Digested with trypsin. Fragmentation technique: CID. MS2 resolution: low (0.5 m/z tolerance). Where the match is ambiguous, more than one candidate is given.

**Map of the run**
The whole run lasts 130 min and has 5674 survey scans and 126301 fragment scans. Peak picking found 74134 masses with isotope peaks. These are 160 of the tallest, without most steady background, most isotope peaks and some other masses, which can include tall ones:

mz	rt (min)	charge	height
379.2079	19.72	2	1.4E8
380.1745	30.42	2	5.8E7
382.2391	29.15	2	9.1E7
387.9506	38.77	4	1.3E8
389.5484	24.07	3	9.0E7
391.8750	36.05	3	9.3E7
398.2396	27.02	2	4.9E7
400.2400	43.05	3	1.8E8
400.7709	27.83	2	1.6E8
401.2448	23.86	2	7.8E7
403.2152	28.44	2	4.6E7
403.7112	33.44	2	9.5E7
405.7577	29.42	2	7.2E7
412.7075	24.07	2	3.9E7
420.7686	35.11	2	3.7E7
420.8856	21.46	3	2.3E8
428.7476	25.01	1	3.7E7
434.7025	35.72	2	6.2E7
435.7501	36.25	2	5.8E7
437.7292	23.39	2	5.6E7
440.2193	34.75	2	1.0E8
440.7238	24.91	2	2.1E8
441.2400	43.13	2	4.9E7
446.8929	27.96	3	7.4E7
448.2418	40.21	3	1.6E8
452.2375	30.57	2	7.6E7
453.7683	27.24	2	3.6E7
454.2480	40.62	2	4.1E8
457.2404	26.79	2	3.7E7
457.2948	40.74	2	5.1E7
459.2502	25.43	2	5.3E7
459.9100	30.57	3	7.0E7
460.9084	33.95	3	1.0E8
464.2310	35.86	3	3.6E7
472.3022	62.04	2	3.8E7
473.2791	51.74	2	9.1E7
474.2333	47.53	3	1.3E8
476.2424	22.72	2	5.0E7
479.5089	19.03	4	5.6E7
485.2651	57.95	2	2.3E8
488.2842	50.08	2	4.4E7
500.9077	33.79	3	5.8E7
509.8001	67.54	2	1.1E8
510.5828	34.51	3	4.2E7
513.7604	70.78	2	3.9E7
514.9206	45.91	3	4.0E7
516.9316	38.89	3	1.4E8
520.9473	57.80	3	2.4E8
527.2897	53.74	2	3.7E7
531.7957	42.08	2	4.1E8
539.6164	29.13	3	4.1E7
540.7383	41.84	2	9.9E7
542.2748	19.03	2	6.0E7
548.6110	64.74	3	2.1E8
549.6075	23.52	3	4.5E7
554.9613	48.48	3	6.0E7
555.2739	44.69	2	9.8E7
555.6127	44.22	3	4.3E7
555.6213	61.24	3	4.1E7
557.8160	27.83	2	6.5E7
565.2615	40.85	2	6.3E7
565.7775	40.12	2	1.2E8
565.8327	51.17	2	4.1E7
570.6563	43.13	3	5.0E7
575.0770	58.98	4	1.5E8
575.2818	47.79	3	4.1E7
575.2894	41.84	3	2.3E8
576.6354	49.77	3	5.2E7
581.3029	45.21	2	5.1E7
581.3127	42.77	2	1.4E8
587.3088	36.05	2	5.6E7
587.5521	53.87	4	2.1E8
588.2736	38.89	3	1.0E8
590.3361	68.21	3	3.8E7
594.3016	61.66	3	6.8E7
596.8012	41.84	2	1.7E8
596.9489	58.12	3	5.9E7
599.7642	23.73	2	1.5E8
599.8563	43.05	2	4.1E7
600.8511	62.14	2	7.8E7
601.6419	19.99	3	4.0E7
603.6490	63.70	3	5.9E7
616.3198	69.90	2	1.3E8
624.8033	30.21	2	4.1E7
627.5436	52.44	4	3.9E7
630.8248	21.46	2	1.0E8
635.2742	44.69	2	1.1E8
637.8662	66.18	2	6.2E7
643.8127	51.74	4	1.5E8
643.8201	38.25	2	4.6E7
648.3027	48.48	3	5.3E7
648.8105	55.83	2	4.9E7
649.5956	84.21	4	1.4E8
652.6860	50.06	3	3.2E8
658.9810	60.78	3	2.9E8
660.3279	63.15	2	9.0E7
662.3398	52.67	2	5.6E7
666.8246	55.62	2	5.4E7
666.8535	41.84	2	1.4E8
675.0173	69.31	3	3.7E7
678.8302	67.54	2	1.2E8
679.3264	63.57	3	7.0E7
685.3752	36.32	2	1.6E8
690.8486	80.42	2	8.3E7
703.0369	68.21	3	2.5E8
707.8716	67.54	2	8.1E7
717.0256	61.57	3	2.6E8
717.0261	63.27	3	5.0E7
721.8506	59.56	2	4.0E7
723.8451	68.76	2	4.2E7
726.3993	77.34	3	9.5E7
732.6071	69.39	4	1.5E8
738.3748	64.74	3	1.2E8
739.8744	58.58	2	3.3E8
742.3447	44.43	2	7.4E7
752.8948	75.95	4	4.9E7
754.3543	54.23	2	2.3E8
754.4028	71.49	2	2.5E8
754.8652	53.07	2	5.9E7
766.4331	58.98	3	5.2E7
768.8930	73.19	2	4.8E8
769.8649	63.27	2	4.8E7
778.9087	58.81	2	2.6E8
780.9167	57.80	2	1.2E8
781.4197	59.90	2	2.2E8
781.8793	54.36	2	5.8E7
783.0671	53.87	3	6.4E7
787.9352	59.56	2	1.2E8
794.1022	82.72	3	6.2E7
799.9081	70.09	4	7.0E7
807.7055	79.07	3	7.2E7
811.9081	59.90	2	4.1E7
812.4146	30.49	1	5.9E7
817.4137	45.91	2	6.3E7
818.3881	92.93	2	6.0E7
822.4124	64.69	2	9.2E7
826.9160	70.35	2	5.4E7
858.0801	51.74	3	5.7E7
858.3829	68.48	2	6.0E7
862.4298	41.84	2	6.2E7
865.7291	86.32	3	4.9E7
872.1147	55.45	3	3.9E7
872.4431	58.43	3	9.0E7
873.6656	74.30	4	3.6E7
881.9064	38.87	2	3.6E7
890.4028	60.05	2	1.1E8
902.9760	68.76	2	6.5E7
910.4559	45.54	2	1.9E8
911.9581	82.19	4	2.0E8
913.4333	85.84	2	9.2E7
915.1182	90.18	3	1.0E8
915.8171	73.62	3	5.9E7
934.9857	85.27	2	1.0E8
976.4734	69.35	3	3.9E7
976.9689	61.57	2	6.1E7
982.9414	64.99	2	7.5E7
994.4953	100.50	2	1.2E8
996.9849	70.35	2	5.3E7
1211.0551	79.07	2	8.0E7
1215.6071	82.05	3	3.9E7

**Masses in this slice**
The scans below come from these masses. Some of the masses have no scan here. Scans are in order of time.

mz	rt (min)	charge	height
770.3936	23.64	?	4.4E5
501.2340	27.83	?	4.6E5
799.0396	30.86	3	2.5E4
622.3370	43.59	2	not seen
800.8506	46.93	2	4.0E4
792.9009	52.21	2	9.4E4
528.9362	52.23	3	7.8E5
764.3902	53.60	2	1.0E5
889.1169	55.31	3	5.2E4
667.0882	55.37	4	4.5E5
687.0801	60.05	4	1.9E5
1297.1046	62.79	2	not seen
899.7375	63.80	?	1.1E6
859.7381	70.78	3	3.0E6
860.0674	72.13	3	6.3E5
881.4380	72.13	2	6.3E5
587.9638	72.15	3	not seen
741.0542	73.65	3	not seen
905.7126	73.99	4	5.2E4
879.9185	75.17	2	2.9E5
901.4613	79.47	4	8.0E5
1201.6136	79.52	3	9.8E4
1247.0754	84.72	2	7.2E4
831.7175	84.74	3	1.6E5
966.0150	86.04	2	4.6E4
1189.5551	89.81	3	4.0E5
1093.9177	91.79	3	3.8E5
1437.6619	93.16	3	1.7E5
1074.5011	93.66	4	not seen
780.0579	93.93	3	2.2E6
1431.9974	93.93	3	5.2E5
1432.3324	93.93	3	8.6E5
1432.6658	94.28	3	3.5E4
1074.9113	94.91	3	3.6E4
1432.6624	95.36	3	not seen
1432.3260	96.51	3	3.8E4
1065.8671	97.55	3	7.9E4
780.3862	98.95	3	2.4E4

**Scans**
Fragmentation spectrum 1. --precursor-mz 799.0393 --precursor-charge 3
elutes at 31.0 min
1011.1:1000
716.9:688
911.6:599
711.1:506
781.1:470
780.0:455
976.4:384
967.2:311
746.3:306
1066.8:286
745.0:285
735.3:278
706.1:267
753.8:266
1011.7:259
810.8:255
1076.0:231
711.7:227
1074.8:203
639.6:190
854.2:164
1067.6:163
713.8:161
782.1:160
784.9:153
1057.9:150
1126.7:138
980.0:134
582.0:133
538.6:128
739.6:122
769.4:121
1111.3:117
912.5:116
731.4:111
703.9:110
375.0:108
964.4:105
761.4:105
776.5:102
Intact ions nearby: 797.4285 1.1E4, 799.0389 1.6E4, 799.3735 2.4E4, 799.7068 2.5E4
Peak identities: y12 2+ = 703.9, y13 2+ = 753.8, y14 2+ = 810.8, y15 2+ = 854.2, y16 2+ = 911.6, y18 2+ = 1011.1, y19 3+ = 716.9, b3 = 375.0, b18 2+ = 1011.7, b19 2+ = 1076.0, b20 2+ = 1111.3
Peptide candidates:
1. VFQAQNSDVQDSPQHNPEQAR, confident

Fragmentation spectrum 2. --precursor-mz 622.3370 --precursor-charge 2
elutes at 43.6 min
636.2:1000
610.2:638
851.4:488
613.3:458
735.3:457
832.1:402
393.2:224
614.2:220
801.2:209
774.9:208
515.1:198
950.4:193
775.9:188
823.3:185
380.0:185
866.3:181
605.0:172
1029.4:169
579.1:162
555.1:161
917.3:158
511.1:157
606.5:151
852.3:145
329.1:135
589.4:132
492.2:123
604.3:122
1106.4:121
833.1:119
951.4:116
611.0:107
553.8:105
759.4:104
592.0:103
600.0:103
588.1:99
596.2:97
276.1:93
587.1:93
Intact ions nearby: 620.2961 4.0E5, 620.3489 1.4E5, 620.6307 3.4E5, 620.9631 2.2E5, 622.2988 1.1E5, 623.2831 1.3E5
Peak identities: y7 = 851.4, y8 = 950.4, y10 = 1106.4, y10 2+ = 553.8, b4 = 393.2, b3-H2O = 276.1, prec-H2O 2+ = 613.3, y7 iso1 = 852.3, y8 iso1 = 951.4
Peptide candidates:
1. HGVVPLATYMR, possible

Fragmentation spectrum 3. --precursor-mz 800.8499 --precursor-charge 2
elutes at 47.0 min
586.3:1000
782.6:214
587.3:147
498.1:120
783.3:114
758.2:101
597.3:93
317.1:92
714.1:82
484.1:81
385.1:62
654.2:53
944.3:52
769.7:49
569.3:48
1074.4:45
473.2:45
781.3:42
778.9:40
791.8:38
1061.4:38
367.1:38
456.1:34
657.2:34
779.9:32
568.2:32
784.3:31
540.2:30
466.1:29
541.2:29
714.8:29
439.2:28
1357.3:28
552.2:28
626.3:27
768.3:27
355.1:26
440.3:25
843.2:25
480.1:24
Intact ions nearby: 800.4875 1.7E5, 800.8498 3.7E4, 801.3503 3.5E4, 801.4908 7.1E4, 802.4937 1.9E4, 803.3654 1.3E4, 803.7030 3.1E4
Peak identities: y6 = 540.2, y8 = 758.2, y10 = 944.3, b5 = 657.2, b7 = 843.2, b9 = 1061.4, b13 = 1357.3, prec-H2O 2+ = 791.8
Peptide candidates:
1. SYDYQSVCDPGAAPK, possible

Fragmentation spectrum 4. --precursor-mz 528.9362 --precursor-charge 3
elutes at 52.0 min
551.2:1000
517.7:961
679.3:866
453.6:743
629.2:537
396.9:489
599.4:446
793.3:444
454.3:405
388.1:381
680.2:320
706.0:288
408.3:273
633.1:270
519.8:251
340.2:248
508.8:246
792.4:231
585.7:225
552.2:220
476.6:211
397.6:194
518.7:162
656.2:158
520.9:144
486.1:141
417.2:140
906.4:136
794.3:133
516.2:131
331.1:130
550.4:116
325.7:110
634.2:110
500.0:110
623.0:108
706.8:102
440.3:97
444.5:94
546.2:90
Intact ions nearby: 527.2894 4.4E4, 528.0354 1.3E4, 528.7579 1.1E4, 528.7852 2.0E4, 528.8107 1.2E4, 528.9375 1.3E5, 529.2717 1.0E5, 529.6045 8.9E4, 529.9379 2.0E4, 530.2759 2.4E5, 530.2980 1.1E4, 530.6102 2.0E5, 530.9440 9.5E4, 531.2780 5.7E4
Peak identities: y3 = 388.1, y4 = 551.2, y5 = 679.3, y5 2+ = 340.2, y6 = 792.4, y7 2+ = 476.6, y8 2+ = 550.4, b4 = 486.1, b5 = 633.1, b6 = 793.3, b7 = 906.4, b7 2+ = 453.6, b8 2+ = 517.7, b9 2+ = 599.4, b10 2+ = 656.2, b8-H2O 2+ = 508.8, y6 2+ or b6 2+ = 396.9, b11 2+ or y11-H2O 2+ = 706.0, y4 iso1 = 552.2, b5 iso1 = 634.2, y5 iso1 = 680.2, b6 iso1 = 794.3
Peptide candidates:
1. RESIFC[+57.0215]IQYNVR, confident

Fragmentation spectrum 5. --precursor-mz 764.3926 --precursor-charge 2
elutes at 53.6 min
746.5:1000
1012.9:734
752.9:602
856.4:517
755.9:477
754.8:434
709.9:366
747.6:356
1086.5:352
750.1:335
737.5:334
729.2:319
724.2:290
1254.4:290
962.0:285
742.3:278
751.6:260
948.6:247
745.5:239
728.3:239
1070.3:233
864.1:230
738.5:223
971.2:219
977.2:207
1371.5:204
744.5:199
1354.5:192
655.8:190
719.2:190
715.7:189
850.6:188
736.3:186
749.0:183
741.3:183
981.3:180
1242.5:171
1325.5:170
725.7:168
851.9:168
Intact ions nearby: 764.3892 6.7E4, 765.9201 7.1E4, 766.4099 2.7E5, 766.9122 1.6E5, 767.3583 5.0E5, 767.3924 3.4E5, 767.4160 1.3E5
Peak identities: y10 = 1242.5, y11 = 1371.5, b6 = 736.3, b10 = 1254.4, b6-NH3 = 719.2
Peptide candidates:
1. RESIFCIQYNVR, possible

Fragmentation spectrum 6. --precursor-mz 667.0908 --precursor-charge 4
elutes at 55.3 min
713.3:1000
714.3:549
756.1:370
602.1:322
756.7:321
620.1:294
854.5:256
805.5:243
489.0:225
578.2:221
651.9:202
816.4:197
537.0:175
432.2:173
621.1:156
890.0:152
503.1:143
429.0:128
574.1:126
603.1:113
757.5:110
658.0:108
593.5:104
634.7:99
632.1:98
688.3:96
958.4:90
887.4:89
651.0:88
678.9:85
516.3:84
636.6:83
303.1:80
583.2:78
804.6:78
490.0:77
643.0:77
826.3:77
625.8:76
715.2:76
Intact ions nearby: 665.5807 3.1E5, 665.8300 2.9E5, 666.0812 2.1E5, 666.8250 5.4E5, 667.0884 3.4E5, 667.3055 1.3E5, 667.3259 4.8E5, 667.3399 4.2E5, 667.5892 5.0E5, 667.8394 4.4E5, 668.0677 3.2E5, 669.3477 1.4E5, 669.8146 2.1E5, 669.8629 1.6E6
Peak identities: y5 = 516.3, y7 = 688.3, y9 = 816.4, y10 = 887.4, y11 = 958.4, y16 2+ = 756.1, y18 3+ = 583.2, b6 = 632.1, b13 2+ = 756.7, b15 2+ = 854.5, b16 2+ = 890.0, b18 3+ = 636.6, y13 2+ or b10 2+ = 578.2
Peptide candidates:
1. RADSSDWTHVLQDPVAAGAGDAGLKK, confident

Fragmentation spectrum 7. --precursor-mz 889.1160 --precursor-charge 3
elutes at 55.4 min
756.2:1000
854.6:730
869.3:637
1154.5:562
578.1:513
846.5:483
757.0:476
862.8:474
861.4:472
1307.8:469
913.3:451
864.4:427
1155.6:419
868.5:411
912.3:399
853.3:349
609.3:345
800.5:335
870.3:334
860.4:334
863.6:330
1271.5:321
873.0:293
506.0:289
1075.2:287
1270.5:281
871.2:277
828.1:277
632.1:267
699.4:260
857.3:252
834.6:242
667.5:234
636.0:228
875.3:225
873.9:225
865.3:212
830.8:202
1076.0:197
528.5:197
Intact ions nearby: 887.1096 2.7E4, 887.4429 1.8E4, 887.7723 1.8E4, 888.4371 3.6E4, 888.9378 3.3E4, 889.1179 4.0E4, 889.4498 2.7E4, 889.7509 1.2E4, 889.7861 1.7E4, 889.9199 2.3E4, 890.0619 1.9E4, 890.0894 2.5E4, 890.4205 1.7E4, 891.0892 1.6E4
Peak identities: y13 = 1154.5, y13 2+ = 578.1, y15 2+ = 699.4, y21 2+ = 1075.2, b6 = 632.1, b15 2+ = 854.6, y16 2+ or b13 2+ = 756.2
Peptide candidates:
1. RADSSDWTHVLQDPVAAGAGDAGLKK, probable

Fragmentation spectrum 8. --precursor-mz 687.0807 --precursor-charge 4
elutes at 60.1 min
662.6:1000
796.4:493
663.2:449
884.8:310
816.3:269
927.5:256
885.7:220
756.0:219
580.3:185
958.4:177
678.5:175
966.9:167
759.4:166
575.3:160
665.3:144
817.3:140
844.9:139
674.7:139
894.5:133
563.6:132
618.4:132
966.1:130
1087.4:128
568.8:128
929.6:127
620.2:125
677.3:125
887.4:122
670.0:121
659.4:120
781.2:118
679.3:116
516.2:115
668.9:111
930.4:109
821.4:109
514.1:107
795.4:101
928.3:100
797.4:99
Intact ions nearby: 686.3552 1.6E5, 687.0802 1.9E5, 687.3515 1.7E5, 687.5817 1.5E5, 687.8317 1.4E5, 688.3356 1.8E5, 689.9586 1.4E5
Peak identities: y5 = 516.2, y8 = 759.4, y9 = 816.3, y10 = 887.4, y11 = 958.4, y16 2+ = 756.0, b10 2+ = 618.4, b11 2+ = 674.7, b13 2+ = 796.4, b14 2+ = 844.9, b15 2+ = 894.5, b9 2+ or y13-H2O 2+ = 568.8, prec-H3PO4 4+ = 662.6, y9 iso1 = 817.3
Peptide candidates:
1. RADSS[+79.9663]DWTHVLQDPVAAGAGDAGLKK, possible
2. RADS[+79.9663]SDWTHVLQDPVAAGAGDAGLKK, unlikely
3. RADSSDWT[+79.9663]HVLQDPVAAGAGDAGLKK, unlikely
The fragments leave the site open.

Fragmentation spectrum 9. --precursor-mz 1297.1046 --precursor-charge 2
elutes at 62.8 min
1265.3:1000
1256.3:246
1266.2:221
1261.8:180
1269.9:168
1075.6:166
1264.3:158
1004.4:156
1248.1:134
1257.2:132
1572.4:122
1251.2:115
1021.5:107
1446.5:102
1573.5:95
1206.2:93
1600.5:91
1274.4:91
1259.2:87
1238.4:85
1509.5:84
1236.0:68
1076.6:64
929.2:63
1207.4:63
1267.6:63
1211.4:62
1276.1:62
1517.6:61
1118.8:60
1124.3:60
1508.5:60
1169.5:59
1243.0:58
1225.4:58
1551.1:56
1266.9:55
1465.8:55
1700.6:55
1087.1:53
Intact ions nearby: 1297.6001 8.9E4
Peak identities: y8 = 1021.5, y12 = 1517.6, b10 = 929.2, b15 = 1572.4, b16 = 1700.6, y8-NH3 = 1004.4, b15 iso1 = 1573.5
Peptide candidates:
1. RAGAEGSSNVFSM[+15.9949]FDQTQIQEFK, possible

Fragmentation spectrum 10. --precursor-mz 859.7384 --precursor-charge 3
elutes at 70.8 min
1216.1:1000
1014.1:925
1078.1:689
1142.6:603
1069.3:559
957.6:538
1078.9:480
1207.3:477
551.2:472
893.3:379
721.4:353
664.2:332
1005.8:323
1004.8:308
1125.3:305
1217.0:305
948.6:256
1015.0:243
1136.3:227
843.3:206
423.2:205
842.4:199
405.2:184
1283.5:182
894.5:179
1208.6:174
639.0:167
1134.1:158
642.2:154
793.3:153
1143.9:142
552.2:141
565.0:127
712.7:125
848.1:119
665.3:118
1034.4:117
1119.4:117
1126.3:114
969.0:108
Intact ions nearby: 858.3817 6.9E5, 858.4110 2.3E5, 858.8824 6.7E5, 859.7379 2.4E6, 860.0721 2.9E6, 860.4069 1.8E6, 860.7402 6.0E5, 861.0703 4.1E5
Peak identities: y3 = 423.2, y4 = 551.2, y5 = 664.2, y7 = 893.3, y9 = 1136.3, y10 = 1283.5, y10 2+ = 642.2, b14 2+ = 721.4, b16 2+ = 843.3, b18 2+ = 957.6, b19 2+ = 1014.1, b20 2+ = 1078.1, b21 2+ = 1142.6, b22 2+ = 1216.1, y3-H2O = 405.2, y9-NH3 = 1119.4, b14-NH3 2+ or b14-H2O 2+ = 712.7, y4 iso1 = 552.2, y5 iso1 = 665.3, y7 iso1 = 894.5
Peptide candidates:
1. RAGAEGSSNVFSMFDQTQIQEFK, probable

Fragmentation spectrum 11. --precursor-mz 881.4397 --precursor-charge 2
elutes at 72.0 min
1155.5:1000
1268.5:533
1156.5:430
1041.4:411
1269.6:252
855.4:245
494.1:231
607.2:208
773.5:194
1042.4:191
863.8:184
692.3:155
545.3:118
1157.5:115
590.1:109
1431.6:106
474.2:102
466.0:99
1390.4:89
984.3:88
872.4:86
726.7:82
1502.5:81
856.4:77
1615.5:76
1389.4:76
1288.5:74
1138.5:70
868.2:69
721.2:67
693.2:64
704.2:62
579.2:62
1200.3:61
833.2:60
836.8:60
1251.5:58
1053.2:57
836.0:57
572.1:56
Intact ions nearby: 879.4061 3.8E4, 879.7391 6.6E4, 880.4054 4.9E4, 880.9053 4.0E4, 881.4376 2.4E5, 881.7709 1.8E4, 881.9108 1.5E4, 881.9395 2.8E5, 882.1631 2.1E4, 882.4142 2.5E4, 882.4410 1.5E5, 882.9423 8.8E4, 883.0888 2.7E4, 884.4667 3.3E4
Peak identities: y4 = 474.2, y5 = 545.3, y6 = 692.3, y7 = 855.4, y8 = 984.3, y9 = 1041.4, y10 = 1155.5, y11 = 1268.5, y12 = 1431.6, y13 2+ = 773.5, b4 = 494.1, b5 = 607.2, b6 = 721.2, b11 = 1288.5, b12 = 1389.4, b13 = 1502.5, b14 = 1615.5, y10-NH3 = 1138.5, y11-NH3 = 1251.5, b5-NH3 = 590.1, b6-NH3 = 704.2, b9-NH3 = 1053.2, b10-NH3 = 1200.3, a4 = 466.0, a5 = 579.2, prec-H2O 2+ = 872.4, y7 iso1 = 856.4, y9 iso1 = 1042.4, y10 iso1 = 1156.5, y11 iso1 = 1269.6
Peptide candidates:
1. TDNYINGEYFATIIK, confident

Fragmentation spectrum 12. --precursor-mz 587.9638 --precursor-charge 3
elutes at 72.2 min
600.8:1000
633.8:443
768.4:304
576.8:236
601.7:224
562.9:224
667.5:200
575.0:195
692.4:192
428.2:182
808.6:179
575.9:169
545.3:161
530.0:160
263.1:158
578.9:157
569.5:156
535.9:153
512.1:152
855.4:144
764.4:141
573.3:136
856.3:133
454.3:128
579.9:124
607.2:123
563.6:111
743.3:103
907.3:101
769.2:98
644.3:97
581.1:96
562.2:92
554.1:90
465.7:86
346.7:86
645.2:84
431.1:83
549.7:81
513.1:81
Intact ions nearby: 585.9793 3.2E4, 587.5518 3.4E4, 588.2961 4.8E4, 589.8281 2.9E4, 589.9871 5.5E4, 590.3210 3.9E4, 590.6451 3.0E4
Same neutral mass as scan 11, in a different charge state and at about the same time. The peaks in common include that scan's b5, y5, y6 and y7.
Peak identities: y5 = 545.3, y6 = 692.4, y6 2+ = 346.7, y7 = 855.4, y7 2+ = 428.2, b5 = 607.2, b8 = 907.3, b8 2+ = 454.3, b9 2+ = 535.9, b14 2+ = 808.6
Peptide candidates:
1. TDNYINGEYFATIIK, probable

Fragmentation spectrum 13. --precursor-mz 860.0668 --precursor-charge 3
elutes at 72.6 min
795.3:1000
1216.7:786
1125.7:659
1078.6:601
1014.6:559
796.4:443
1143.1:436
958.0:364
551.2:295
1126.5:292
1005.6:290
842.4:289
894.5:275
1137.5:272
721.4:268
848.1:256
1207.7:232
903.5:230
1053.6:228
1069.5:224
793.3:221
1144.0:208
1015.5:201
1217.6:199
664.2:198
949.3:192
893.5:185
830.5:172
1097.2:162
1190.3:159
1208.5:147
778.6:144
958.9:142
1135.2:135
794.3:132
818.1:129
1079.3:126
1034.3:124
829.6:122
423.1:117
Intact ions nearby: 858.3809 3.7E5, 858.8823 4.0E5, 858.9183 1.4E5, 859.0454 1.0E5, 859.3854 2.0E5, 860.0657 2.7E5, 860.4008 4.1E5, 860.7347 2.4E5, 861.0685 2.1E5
Compared with scan 10, this peptide measures about 0.99 Da heavier. The peaks in common include that scan's b14 2+, b18 2+, b19 2+, y3, y4 and y5.
Peak identities: y3 = 423.1, y4 = 551.2, y5 = 664.2, y6 = 793.3, y7 = 894.5, y9 = 1137.5, b14 2+ = 721.4, b17 2+ = 893.5, b18 2+ = 958.0, b19 2+ = 1014.6, b20 2+ = 1078.6, b21 2+ = 1143.1, b22 2+ = 1216.7, b19-H2O 2+ = 1005.6, b20-H2O 2+ = 1069.5, b22-H2O 2+ = 1207.7, b18-NH3 2+ or b18-H2O 2+ = 949.3, y6 iso1 = 794.3
Peptide candidates:
1. RAGAEGSSNVFSMFDQTQ[+0.9840]IQEFK, probable

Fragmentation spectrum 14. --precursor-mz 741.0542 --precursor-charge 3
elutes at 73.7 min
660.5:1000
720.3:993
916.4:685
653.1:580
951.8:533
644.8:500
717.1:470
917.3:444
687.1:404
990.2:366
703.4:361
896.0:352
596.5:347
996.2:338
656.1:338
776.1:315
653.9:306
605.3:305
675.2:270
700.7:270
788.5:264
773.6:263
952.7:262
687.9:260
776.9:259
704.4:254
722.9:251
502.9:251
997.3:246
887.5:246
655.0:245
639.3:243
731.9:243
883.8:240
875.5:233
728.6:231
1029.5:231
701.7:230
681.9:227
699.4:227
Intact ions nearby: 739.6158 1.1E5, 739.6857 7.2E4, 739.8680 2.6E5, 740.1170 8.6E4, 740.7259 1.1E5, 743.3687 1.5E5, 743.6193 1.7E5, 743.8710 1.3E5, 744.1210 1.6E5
Peak identities: y6 = 675.2, y7 = 788.5, y9 = 916.4, y10 = 1029.5, b12 2+ = 653.1, b13 2+ = 681.9, b17 2+ = 887.5, b18 2+ = 951.8, y9 iso1 = 917.3
Peptide candidates:
1. GHLDNISNN[+0.9840]LLIGAINIEN[+0.9840]GK, unlikely
2. GHLDN[+0.9840]ISNNLLIGAINIEN[+0.9840]GK, unlikely
3. GHLDNISN[+0.9840]NLLIGAINIEN[+0.9840]GK, unlikely
The fragments leave the site open.

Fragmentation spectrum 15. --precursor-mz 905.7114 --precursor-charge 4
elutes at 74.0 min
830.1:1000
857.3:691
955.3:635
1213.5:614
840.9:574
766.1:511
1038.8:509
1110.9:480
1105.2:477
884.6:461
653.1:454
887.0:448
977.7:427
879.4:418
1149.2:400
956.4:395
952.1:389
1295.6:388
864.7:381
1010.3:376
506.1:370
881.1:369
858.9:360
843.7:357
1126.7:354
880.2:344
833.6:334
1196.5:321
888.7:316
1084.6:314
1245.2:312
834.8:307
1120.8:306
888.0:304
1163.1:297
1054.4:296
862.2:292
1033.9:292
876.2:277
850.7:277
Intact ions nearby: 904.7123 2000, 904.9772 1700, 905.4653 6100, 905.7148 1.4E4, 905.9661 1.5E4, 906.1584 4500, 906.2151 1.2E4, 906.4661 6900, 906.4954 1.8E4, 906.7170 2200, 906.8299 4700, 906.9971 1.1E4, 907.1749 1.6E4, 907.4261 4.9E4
Peak identities: y4 = 506.1, y5 = 653.1, y6 = 766.1, y7 = 879.4, y8 = 1010.3, y32 3+ = 1126.7, b20 2+ = 1054.4, y7-NH3 = 862.2, y33-H2O 3+ = 1163.1
Peptide candidates:
1. LKPAFIKPYGTVTAANSSFLTDGASAMLIM[+15.9949]SEDR via the M+1 peak, probable

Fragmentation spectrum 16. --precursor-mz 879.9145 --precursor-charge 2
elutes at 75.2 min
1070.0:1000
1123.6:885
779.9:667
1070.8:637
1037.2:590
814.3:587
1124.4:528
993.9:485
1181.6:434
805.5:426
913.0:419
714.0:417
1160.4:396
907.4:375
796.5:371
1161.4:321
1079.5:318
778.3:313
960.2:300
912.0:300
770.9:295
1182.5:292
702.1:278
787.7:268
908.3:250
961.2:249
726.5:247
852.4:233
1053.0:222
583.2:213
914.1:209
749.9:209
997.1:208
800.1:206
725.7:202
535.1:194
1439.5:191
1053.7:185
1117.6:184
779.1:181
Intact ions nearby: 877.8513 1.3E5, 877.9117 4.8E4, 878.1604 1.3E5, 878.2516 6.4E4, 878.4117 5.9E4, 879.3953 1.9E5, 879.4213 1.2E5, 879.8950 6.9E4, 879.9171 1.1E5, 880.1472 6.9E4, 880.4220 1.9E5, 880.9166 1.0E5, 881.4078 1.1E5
Peak identities: y5 = 583.2, y6 = 714.0, y8 = 960.2, y10 = 1160.4, y12 2+ = 702.1, y14 2+ = 779.9, y14-H2O 2+ = 770.9, y10 iso1 = 1161.4
Peptide candidates:
1. TVVGQ[+0.9840]ITVDMMYGGMR, likely

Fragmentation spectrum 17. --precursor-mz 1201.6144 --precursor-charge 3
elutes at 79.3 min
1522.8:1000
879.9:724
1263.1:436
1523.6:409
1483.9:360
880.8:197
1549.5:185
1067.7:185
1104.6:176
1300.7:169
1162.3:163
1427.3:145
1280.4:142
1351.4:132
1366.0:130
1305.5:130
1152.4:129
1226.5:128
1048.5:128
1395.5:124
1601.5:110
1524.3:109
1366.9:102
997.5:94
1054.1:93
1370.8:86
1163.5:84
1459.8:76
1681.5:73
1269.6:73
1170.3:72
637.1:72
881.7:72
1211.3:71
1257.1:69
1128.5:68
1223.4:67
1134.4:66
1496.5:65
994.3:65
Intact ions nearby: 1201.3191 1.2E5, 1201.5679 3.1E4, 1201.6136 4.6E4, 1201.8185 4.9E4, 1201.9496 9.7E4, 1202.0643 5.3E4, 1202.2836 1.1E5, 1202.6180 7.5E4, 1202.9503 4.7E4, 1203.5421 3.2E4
Peak identities: y5 = 637.1, y8 = 994.3, y10 = 1152.4, y11 = 1223.4, y12 = 1280.4, y13 = 1395.5, y14 = 1496.5, y32 2+ = 1681.5, b19 2+ = 997.5, b20 2+ = 1054.1, b21 2+ = 1104.6, b22 2+ = 1162.3, b24 2+ = 1226.5, b25 2+ = 1269.6, b26 2+ = 1305.5, b27 2+ = 1370.8, b28 2+ = 1427.3, b29 2+ = 1483.9, b30 2+ = 1549.5, y9-NH3 = 1048.5, y10-H2O = 1134.4, a14 = 1459.8
Peptide candidates:
1. LKPAFIKPYGTVTAANSSFLTDGASAMLIMSEDR, probable

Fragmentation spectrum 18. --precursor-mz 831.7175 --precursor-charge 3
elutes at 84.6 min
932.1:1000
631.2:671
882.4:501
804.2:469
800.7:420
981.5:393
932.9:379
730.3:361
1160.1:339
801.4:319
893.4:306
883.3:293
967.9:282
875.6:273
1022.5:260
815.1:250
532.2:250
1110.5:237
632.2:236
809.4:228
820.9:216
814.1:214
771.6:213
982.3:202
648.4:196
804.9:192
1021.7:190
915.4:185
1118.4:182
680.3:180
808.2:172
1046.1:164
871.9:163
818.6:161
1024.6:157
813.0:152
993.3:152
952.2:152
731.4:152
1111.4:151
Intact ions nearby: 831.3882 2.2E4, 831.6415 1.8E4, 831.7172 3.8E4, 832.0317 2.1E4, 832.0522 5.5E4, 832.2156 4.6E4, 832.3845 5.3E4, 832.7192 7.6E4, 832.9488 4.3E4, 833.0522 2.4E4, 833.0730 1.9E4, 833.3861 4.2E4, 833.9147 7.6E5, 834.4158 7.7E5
Peak identities: y5 = 631.2, y7 = 893.4, y8 = 1021.7, y14 2+ = 818.6, b15 2+ = 800.7, b17 2+ = 932.1, b20 2+ = 1110.5, b21 2+ = 1160.1, y9-H2O = 1118.4, y5 iso1 = 632.2
Peptide candidates:
1. DGM[+15.9949]QEHSGSLVSLDQDM[+15.9949]QTKVR, probable

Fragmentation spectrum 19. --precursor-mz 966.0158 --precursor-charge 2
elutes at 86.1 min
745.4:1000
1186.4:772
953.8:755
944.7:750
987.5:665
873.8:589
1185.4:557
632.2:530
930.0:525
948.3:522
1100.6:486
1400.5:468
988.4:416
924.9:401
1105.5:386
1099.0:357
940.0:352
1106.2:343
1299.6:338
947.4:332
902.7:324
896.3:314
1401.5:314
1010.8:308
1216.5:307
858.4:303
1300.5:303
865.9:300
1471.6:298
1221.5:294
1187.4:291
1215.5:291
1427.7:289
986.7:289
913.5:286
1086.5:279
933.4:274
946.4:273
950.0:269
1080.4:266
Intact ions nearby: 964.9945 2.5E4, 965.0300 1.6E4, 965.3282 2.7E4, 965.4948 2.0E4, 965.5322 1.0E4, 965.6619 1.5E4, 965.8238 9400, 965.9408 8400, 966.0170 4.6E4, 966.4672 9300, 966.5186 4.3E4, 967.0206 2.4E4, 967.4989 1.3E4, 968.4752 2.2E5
Peak identities: y5 = 632.2, y6 = 745.4, y7 = 858.4, y8 = 987.5, y9 = 1100.6, y10 = 1215.5, y12 = 1400.5, y13 = 1471.6, y15 2+ = 873.8, b12 = 1299.6, b13 = 1427.7, y8 iso1 = 988.4, b12 iso1 = 1300.5, y12 iso1 = 1401.5
Peptide candidates:
1. AIFQANADLELLQELSR, confident

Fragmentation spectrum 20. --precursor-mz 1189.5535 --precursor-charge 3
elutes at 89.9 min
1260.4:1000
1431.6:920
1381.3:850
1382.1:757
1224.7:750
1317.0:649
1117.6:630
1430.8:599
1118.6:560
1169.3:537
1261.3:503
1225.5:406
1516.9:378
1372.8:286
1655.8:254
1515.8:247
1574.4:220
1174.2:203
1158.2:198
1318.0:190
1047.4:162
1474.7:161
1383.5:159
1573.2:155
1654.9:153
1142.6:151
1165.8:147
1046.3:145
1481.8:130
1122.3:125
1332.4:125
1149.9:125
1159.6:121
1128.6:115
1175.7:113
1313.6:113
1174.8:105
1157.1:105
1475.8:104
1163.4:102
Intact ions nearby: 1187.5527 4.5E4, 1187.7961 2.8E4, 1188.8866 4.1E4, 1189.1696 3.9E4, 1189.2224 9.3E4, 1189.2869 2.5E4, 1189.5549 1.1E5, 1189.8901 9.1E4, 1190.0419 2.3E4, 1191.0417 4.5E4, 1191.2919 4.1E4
Peak identities: y26 2+ = 1431.6, y28 2+ = 1516.9, y29 2+ = 1574.4, y30 2+ = 1655.8, b10 = 1046.3, b11 = 1117.6, b13-H2O = 1313.6
Peptide candidates:
1. AGQYDGLVELATICALCNDSSLDFNETKGVYEK, probable

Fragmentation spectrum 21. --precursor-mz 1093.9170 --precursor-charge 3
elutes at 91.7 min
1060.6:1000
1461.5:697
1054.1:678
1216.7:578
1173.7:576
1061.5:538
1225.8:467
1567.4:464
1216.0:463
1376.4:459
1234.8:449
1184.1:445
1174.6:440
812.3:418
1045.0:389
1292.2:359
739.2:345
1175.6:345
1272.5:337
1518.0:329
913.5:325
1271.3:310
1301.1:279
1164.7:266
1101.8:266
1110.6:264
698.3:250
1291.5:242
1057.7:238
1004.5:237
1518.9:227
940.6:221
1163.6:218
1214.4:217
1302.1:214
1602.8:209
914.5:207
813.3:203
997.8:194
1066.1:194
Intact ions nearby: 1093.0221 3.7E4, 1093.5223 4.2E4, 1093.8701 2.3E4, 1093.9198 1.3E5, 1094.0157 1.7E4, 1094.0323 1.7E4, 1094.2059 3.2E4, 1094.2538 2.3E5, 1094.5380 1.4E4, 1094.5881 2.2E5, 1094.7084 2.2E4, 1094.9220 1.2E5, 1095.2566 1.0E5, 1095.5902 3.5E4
Peak identities: y6 = 698.3, y7 = 812.3, y8 = 913.5, y9 = 1060.6, y10 = 1173.7, y11 = 1272.5, y21 2+ = 1066.1, y25 2+ = 1271.3, y27 2+ = 1376.4, b7 = 739.2, b20 2+ = 940.6, b21 2+ = 1004.5, b22 2+ = 1054.1, b23 2+ = 1110.6, b24 2+ = 1184.1, b25 2+ = 1234.8, b26 2+ = 1291.5, b29 2+ = 1461.5, b30 2+ = 1518.0, b31 2+ = 1567.4, b23-H2O 2+ = 1101.8, y7 iso1 = 813.3, y8 iso1 = 914.5, y9 iso1 = 1061.5, y10 iso1 = 1174.6
Peptide candidates:
1. RDGSIPLPAEILAGGC[+57.0215]AGGSQVIFTNPLEIVK, probable

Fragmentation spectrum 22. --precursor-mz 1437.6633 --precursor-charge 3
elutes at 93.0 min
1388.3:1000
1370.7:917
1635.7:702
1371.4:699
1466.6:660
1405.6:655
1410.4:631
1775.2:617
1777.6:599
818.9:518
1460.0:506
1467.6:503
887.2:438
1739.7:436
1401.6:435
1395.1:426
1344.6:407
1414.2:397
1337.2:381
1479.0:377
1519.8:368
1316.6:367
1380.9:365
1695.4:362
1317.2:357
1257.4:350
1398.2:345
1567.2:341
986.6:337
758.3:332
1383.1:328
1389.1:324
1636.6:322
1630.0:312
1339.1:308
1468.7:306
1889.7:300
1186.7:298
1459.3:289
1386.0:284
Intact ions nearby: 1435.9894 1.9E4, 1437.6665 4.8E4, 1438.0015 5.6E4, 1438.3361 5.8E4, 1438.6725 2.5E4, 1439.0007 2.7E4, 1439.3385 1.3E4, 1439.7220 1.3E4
Peak identities: y7 = 758.3, y8 = 887.2, y11 = 1186.7, y12 = 1257.4, y13 = 1370.7, y26 2+ = 1410.4, y27 2+ = 1460.0, y32 2+ = 1739.7, y33 2+ = 1775.2, b32 2+ = 1777.6, y19 2+ or y9 = 986.6
Peptide candidates:
1. EM[+15.9949]QENDASMQNVVFDYLHATAFQGTPLAQ[+0.9840]AVEGPSENVR, likely
2. EMQENDASM[+15.9949]QNVVFDYLHATAFQGTPLAQ[+0.9840]AVEGPSENVR, unlikely
The fragments leave the site open.

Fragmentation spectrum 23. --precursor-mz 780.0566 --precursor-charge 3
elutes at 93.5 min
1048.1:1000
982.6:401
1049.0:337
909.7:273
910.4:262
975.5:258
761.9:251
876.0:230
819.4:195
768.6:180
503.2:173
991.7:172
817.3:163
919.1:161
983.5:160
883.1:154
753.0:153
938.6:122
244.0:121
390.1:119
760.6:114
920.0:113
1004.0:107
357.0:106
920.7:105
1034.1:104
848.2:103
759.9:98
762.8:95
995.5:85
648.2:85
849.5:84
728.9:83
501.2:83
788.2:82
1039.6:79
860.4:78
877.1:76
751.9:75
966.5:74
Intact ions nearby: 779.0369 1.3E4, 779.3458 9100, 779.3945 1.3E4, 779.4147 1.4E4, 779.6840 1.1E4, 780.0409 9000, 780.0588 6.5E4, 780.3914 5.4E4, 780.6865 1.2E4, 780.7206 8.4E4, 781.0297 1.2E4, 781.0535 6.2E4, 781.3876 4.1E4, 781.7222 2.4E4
Peak identities: y2 = 244.0, y3 = 357.0, y5 = 501.2, b8 = 788.2, b15 2+ = 819.4, b16 2+ = 876.0, b19 2+ = 991.7, b20 2+ = 1048.1, b17-H2O 2+ = 910.4, b19-H2O 2+ = 982.6
Peptide candidates:
1. VAMQDATAQMAMLQFISSGLPK, possible

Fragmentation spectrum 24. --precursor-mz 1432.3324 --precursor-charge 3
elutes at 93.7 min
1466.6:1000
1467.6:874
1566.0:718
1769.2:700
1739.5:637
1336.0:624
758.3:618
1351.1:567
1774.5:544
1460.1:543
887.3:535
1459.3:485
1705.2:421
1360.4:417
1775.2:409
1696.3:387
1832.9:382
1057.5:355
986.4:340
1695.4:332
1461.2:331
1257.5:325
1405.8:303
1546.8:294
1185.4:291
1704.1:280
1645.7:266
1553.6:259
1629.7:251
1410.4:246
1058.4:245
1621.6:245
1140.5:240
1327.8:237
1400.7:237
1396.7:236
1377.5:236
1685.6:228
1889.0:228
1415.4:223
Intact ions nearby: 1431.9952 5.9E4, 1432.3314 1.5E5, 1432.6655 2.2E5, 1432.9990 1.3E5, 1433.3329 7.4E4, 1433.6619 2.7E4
Peak identities: y7 = 758.3, y8 = 887.3, y9 = 986.4, y10 = 1057.5, y11 = 1185.4, y14 = 1466.6, y22 2+ = 1140.5, y27 2+ = 1459.3, y29 2+ = 1566.0, y30 2+ = 1629.7, y31 2+ = 1695.4, y33 2+ = 1774.5, y35 2+ = 1889.0, b12 = 1377.5, b31 2+ = 1704.1, b32 2+ = 1769.2, y26-H2O 2+ = 1400.7, b12-NH3 = 1360.4, b30-H2O 2+ = 1645.7, y25 2+ or b23 2+ = 1336.0, y10 iso1 = 1058.4, y14 iso1 = 1467.6
Peptide candidates:
1. EMQENDASMQNVVFDYLHATAFQGTPLAQAVEGPSENVR via the M+1 peak, likely
2. EMQ[+0.9840]ENDASMQNVVFDYLHATAFQGTPLAQAVEGPSENVR, unlikely

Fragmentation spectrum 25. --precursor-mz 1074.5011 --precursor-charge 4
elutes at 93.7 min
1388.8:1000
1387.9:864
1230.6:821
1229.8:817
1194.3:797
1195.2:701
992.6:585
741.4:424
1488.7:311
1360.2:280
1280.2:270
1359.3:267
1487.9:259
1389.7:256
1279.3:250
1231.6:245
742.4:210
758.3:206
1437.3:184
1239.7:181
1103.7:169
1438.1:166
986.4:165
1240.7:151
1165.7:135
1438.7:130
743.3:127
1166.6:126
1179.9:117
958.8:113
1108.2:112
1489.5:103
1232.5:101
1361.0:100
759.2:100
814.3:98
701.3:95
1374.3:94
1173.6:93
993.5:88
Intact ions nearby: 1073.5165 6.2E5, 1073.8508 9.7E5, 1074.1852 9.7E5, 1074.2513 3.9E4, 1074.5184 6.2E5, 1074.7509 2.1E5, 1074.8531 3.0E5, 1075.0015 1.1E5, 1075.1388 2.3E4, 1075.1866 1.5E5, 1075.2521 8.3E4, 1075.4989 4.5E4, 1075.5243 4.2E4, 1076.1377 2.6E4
Peak identities: y6 = 701.3, y7 = 758.3, y9 = 986.4, y7-NH3 = 741.4, y7-NH3 iso1 = 742.4, y7 iso1 = 759.2
Peptide candidates:
1. EMQENDASMQNVVFDYLHATAFQGTPLAQAVEGPSENVR via the M+1 peak, possible

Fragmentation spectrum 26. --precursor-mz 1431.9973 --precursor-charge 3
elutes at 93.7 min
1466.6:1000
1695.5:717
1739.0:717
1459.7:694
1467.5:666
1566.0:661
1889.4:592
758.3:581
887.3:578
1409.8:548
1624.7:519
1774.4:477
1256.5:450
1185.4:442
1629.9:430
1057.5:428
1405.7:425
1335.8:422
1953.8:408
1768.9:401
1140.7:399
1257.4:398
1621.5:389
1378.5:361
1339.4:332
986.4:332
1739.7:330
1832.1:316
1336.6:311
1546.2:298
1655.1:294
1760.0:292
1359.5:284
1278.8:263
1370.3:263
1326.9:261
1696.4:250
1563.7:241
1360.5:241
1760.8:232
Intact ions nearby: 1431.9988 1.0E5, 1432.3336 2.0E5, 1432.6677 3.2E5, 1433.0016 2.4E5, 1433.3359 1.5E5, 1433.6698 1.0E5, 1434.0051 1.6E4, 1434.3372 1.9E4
Peak identities: y7 = 758.3, y8 = 887.3, y9 = 986.4, y10 = 1057.5, y11 = 1185.4, y12 = 1256.5, y14 = 1466.6, y16 = 1624.7, y22 2+ = 1140.7, y24 2+ = 1278.8, y26 2+ = 1409.8, y27 2+ = 1459.7, y29 2+ = 1566.0, y30 2+ = 1629.9, y31 2+ = 1695.5, y32 2+ = 1739.0, y33 2+ = 1774.4, y34 2+ = 1832.1, b30 2+ = 1655.1, b32 2+ = 1768.9, b12-H2O = 1359.5, b28-H2O 2+ = 1546.2, b32-H2O 2+ = 1760.0, b23 2+ or y25 2+ = 1335.8, b35 2+ or y35 2+ = 1889.4, b36 2+ or y36 2+ = 1953.8, y12 iso1 = 1257.4, b12-H2O iso1 = 1360.5, y14 iso1 = 1467.5
Peptide candidates:
1. EMQENDASMQNVVFDYLHATAFQGTPLAQAVEGPSENVR, confident

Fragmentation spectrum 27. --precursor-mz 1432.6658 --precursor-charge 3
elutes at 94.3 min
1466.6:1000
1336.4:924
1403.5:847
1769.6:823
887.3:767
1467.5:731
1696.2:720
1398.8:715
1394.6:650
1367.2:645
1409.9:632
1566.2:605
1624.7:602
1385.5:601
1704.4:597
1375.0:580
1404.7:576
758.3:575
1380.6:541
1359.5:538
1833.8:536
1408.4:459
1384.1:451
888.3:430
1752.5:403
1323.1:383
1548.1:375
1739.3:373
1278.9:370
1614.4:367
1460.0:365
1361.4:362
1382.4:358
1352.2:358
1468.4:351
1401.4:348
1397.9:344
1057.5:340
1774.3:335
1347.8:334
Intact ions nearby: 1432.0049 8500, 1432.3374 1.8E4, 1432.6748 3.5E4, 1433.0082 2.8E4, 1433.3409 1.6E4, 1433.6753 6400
Peak identities: y7 = 758.3, y8 = 887.3, y10 = 1057.5, y14 = 1466.6, y24 2+ = 1278.9, y26 2+ = 1409.9, y29 2+ = 1566.2, y33 2+ = 1774.3, b32 2+ = 1769.6, y25 2+ or b23 2+ = 1336.4, y16 or b14 = 1624.7, y8 iso1 = 888.3, y14 iso1 = 1467.5
Peptide candidates:
1. EMQ[+0.9840]ENDASMQNVVFDYLHATAFQGTPLAQAVEGPSENVR via the M+1 peak, possible
2. EMQENDASMQNVVFDYLHATAFQGTPLAQ[+0.9840]AVEGPSENVR via the M+1 peak, unlikely

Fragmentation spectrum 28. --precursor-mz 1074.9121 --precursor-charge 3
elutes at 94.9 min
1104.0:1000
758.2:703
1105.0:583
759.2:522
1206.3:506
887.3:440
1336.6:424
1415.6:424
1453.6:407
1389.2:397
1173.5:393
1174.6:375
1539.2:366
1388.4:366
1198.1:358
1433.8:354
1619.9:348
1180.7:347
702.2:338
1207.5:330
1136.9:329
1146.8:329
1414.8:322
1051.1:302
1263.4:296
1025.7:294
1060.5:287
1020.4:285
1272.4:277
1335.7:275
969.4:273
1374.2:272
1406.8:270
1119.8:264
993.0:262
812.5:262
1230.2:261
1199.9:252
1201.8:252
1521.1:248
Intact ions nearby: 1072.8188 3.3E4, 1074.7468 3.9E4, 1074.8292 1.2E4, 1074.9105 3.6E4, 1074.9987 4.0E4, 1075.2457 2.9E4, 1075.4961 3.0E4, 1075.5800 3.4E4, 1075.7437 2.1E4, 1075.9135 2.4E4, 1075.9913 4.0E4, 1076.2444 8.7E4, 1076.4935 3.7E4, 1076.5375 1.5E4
Against scan 21, this peptide measures about 57.01 Da lighter. Recurring here: that scan's y7, y9 and y10. Shifted by that mass, divided by the ion's charge: that scan's b22 2+ to 1025.7, b25 2+ to 1206.3, b26 2+ to 1263.4, b31 2+ to 1539.2.
Peak identities: y7 = 812.5, y9 = 1060.5, y10 = 1173.5, b22 2+ = 1025.7, b25 2+ = 1206.3, b26 2+ = 1263.4, b31 2+ = 1539.2, b24-H2O 2+ = 1146.8
Peptide candidates:
1. RDGSIPLPAEILAGGCAGGSQVIFTNPLEIVK, possible

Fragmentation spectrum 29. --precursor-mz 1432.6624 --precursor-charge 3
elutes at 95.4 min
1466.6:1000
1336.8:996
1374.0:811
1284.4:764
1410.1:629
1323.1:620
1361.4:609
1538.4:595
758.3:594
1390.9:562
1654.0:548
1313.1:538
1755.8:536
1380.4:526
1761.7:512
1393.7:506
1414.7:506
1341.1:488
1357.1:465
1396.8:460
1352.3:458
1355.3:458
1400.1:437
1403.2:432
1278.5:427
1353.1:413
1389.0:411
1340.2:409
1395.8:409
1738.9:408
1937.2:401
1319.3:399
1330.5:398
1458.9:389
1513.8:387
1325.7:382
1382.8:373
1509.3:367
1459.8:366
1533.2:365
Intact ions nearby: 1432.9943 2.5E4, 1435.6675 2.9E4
Peak identities: y7 = 758.3, y14 = 1466.6, y25 2+ = 1336.8, y26 2+ = 1410.1, y28 2+ = 1509.3, b11 = 1278.5
Peptide candidates:
1. EMQENDASMQNVVFDYLHATAFQ[+0.9840]GTPLAQAVEGPSENVR via the M+1 peak, unlikely
2. EMQEN[+0.9840]DASMQNVVFDYLHATAFQGTPLAQAVEGPSENVR via the M+1 peak, unlikely

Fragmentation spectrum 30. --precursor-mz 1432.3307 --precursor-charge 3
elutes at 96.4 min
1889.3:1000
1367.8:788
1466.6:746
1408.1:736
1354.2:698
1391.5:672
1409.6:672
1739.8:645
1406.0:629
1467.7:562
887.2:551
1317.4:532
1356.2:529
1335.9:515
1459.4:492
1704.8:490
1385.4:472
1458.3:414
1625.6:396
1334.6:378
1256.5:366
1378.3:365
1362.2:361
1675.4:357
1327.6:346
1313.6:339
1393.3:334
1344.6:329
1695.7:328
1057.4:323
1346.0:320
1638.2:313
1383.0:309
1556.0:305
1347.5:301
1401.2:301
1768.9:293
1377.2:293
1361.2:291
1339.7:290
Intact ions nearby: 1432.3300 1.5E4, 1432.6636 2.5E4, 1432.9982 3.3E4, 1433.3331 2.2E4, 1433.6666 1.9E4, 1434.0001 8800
Peak identities: y8 = 887.2, y10 = 1057.4, y12 = 1256.5, y14 = 1466.6, y26 2+ = 1409.6, y27 2+ = 1459.4, y31 2+ = 1695.7, y35 2+ = 1889.3, b12 = 1378.3, b28 2+ = 1556.0, b31 2+ = 1704.8, b32 2+ = 1768.9, y37-H2O 3+ = 1339.7, b12-NH3 = 1361.2, b23 2+ or y25 2+ = 1335.9, y32 2+ or b15 = 1739.8, y14 iso1 = 1467.7
Peptide candidates:
1. EMQENDASMQN[+0.9840]VVFDYLHATAFQGTPLAQAVEGPSENVR, unlikely
2. EMQENDASMQ[+0.9840]NVVFDYLHATAFQGTPLAQAVEGPSENVR, unlikely
3. EMQEN[+0.9840]DASMQNVVFDYLHATAFQGTPLAQAVEGPSENVR, unlikely
4. EMQENDASMQNVVFDYLHATAFQGTPLAQAVEGPSENVR via the M+1 peak, unlikely

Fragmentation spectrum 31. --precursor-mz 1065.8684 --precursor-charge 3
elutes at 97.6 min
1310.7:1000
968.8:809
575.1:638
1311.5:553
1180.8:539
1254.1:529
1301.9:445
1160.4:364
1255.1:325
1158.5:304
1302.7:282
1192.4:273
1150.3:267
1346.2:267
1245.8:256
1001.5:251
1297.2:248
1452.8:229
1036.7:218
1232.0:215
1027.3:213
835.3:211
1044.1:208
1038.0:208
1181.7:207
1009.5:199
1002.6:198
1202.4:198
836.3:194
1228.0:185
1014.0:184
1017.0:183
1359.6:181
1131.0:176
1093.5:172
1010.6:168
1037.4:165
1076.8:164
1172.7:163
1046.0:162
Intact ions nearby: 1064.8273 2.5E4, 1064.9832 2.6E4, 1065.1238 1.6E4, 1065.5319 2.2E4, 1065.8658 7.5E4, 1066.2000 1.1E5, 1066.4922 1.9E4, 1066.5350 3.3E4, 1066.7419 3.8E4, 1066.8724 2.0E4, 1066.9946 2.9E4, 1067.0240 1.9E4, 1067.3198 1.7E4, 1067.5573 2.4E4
Peak identities: y5 = 575.1, y7 = 835.3, y11 = 1192.4, y17 2+ = 968.8, y19 2+ = 1093.5, y20 2+ = 1150.3, y21 2+ = 1232.0, b8 = 1009.5, b17 2+ = 1046.0, b19 2+ = 1131.0, b20 2+ = 1180.8, b21 2+ = 1254.1, b22 2+ = 1310.7, b23 2+ = 1359.6, b17-H2O 2+ or y18 2+ = 1036.7
Peptide candidates:
1. LDYLDLYLIHWPQGFQSGNVFLPTDDK via the M+1 peak, probable

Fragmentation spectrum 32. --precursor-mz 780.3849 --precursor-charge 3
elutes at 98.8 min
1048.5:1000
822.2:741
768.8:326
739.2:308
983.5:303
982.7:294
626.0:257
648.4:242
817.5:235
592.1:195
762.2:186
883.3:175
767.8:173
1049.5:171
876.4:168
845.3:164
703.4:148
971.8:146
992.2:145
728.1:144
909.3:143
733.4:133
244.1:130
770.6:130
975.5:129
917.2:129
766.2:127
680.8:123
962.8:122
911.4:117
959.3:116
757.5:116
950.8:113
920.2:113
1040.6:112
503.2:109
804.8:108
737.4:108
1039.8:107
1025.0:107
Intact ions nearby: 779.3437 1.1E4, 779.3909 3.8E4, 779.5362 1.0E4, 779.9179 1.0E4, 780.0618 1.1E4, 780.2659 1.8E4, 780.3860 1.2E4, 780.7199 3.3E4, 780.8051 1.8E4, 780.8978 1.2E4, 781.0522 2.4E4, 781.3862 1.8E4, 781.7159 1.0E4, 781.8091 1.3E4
Peak identities: y2 = 244.1, b16 2+ = 876.4, b17 2+ = 920.2, b19 2+ = 992.2, b20 2+ = 1048.5, b14-H2O 2+ = 737.4
Peptide candidates:
1. VAMQDATAQMAMLQ[+0.9840]FISSGLPK, unlikely
2. VAMQDATAQ[+0.9840]MAMLQFISSGLPK, unlikely
3. VAMQ[+0.9840]DATAQMAMLQFISSGLPK, unlikely
4. TSSAC[+57.0215]HILINNPINAC[+57.0215]ELSPK, unlikely

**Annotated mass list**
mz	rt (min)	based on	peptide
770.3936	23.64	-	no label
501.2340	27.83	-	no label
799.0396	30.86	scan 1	VFQAQNSDVQDSPQHNPEQAR
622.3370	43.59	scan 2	HGVVPLATYMR (uncertain)
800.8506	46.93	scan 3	SYDYQSVCDPGAAPK (only a guess)
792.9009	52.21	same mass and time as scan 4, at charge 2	RESIFC[+57.0215]IQYNVR
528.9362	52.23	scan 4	RESIFC[+57.0215]IQYNVR
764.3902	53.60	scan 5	RESIFCIQYNVR (uncertain)
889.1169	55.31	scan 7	RADSSDWTHVLQDPVAAGAGDAGLKK
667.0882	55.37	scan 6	RADSSDWTHVLQDPVAAGAGDAGLKK
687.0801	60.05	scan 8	RADSS[+79.9663]DWTHVLQDPVAAGAGDAGLKK (site uncertain)
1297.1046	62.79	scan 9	RAGAEGSSNVFSM[+15.9949]FDQTQIQEFK (uncertain)
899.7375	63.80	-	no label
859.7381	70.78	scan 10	RAGAEGSSNVFSMFDQTQIQEFK
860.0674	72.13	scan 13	RAGAEGSSNVFSMFDQTQ[+0.9840]IQEFK
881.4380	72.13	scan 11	TDNYINGEYFATIIK
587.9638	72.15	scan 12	TDNYINGEYFATIIK
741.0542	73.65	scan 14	GHLDNISNN[+0.9840]LLIGAINIEN[+0.9840]GK (only a guess)
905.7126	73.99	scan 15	LKPAFIKPYGTVTAANSSFLTDGASAMLIM[+15.9949]SEDR via the M+1 peak
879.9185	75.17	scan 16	TVVGQ[+0.9840]ITVDMMYGGMR (uncertain)
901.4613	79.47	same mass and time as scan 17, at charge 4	LKPAFIKPYGTVTAANSSFLTDGASAMLIMSEDR
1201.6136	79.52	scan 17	LKPAFIKPYGTVTAANSSFLTDGASAMLIMSEDR
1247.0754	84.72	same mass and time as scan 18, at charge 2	DGM[+15.9949]QEHSGSLVSLDQDM[+15.9949]QTKVR
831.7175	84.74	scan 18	DGM[+15.9949]QEHSGSLVSLDQDM[+15.9949]QTKVR
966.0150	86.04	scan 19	AIFQANADLELLQELSR
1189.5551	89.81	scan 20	AGQYDGLVELATICALCNDSSLDFNETKGVYEK
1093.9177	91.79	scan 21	RDGSIPLPAEILAGGC[+57.0215]AGGSQVIFTNPLEIVK
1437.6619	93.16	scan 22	EM[+15.9949]QENDASMQNVVFDYLHATAFQGTPLAQ[+0.9840]AVEGPSENVR (uncertain)
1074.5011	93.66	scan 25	EMQENDASMQNVVFDYLHATAFQGTPLAQAVEGPSENVR via the M+1 peak (uncertain)
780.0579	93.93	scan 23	VAMQDATAQMAMLQFISSGLPK (uncertain)
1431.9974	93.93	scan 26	EMQENDASMQNVVFDYLHATAFQGTPLAQAVEGPSENVR
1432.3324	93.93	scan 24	EMQENDASMQNVVFDYLHATAFQGTPLAQAVEGPSENVR via the M+1 peak (modification uncertain)
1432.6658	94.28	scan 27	EMQ[+0.9840]ENDASMQNVVFDYLHATAFQGTPLAQAVEGPSENVR via the M+1 peak (uncertain)
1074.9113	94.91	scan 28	RDGSIPLPAEILAGGCAGGSQVIFTNPLEIVK (uncertain)
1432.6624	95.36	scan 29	EMQENDASMQNVVFDYLHATAFQ[+0.9840]GTPLAQAVEGPSENVR via the M+1 peak (only a guess)
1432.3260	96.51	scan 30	EMQENDASMQN[+0.9840]VVFDYLHATAFQGTPLAQAVEGPSENVR (only a guess)
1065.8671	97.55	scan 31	LDYLDLYLIHWPQGFQSGNVFLPTDDK via the M+1 peak
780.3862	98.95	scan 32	VAMQDATAQMAMLQ[+0.9840]FISSGLPK (only a guess)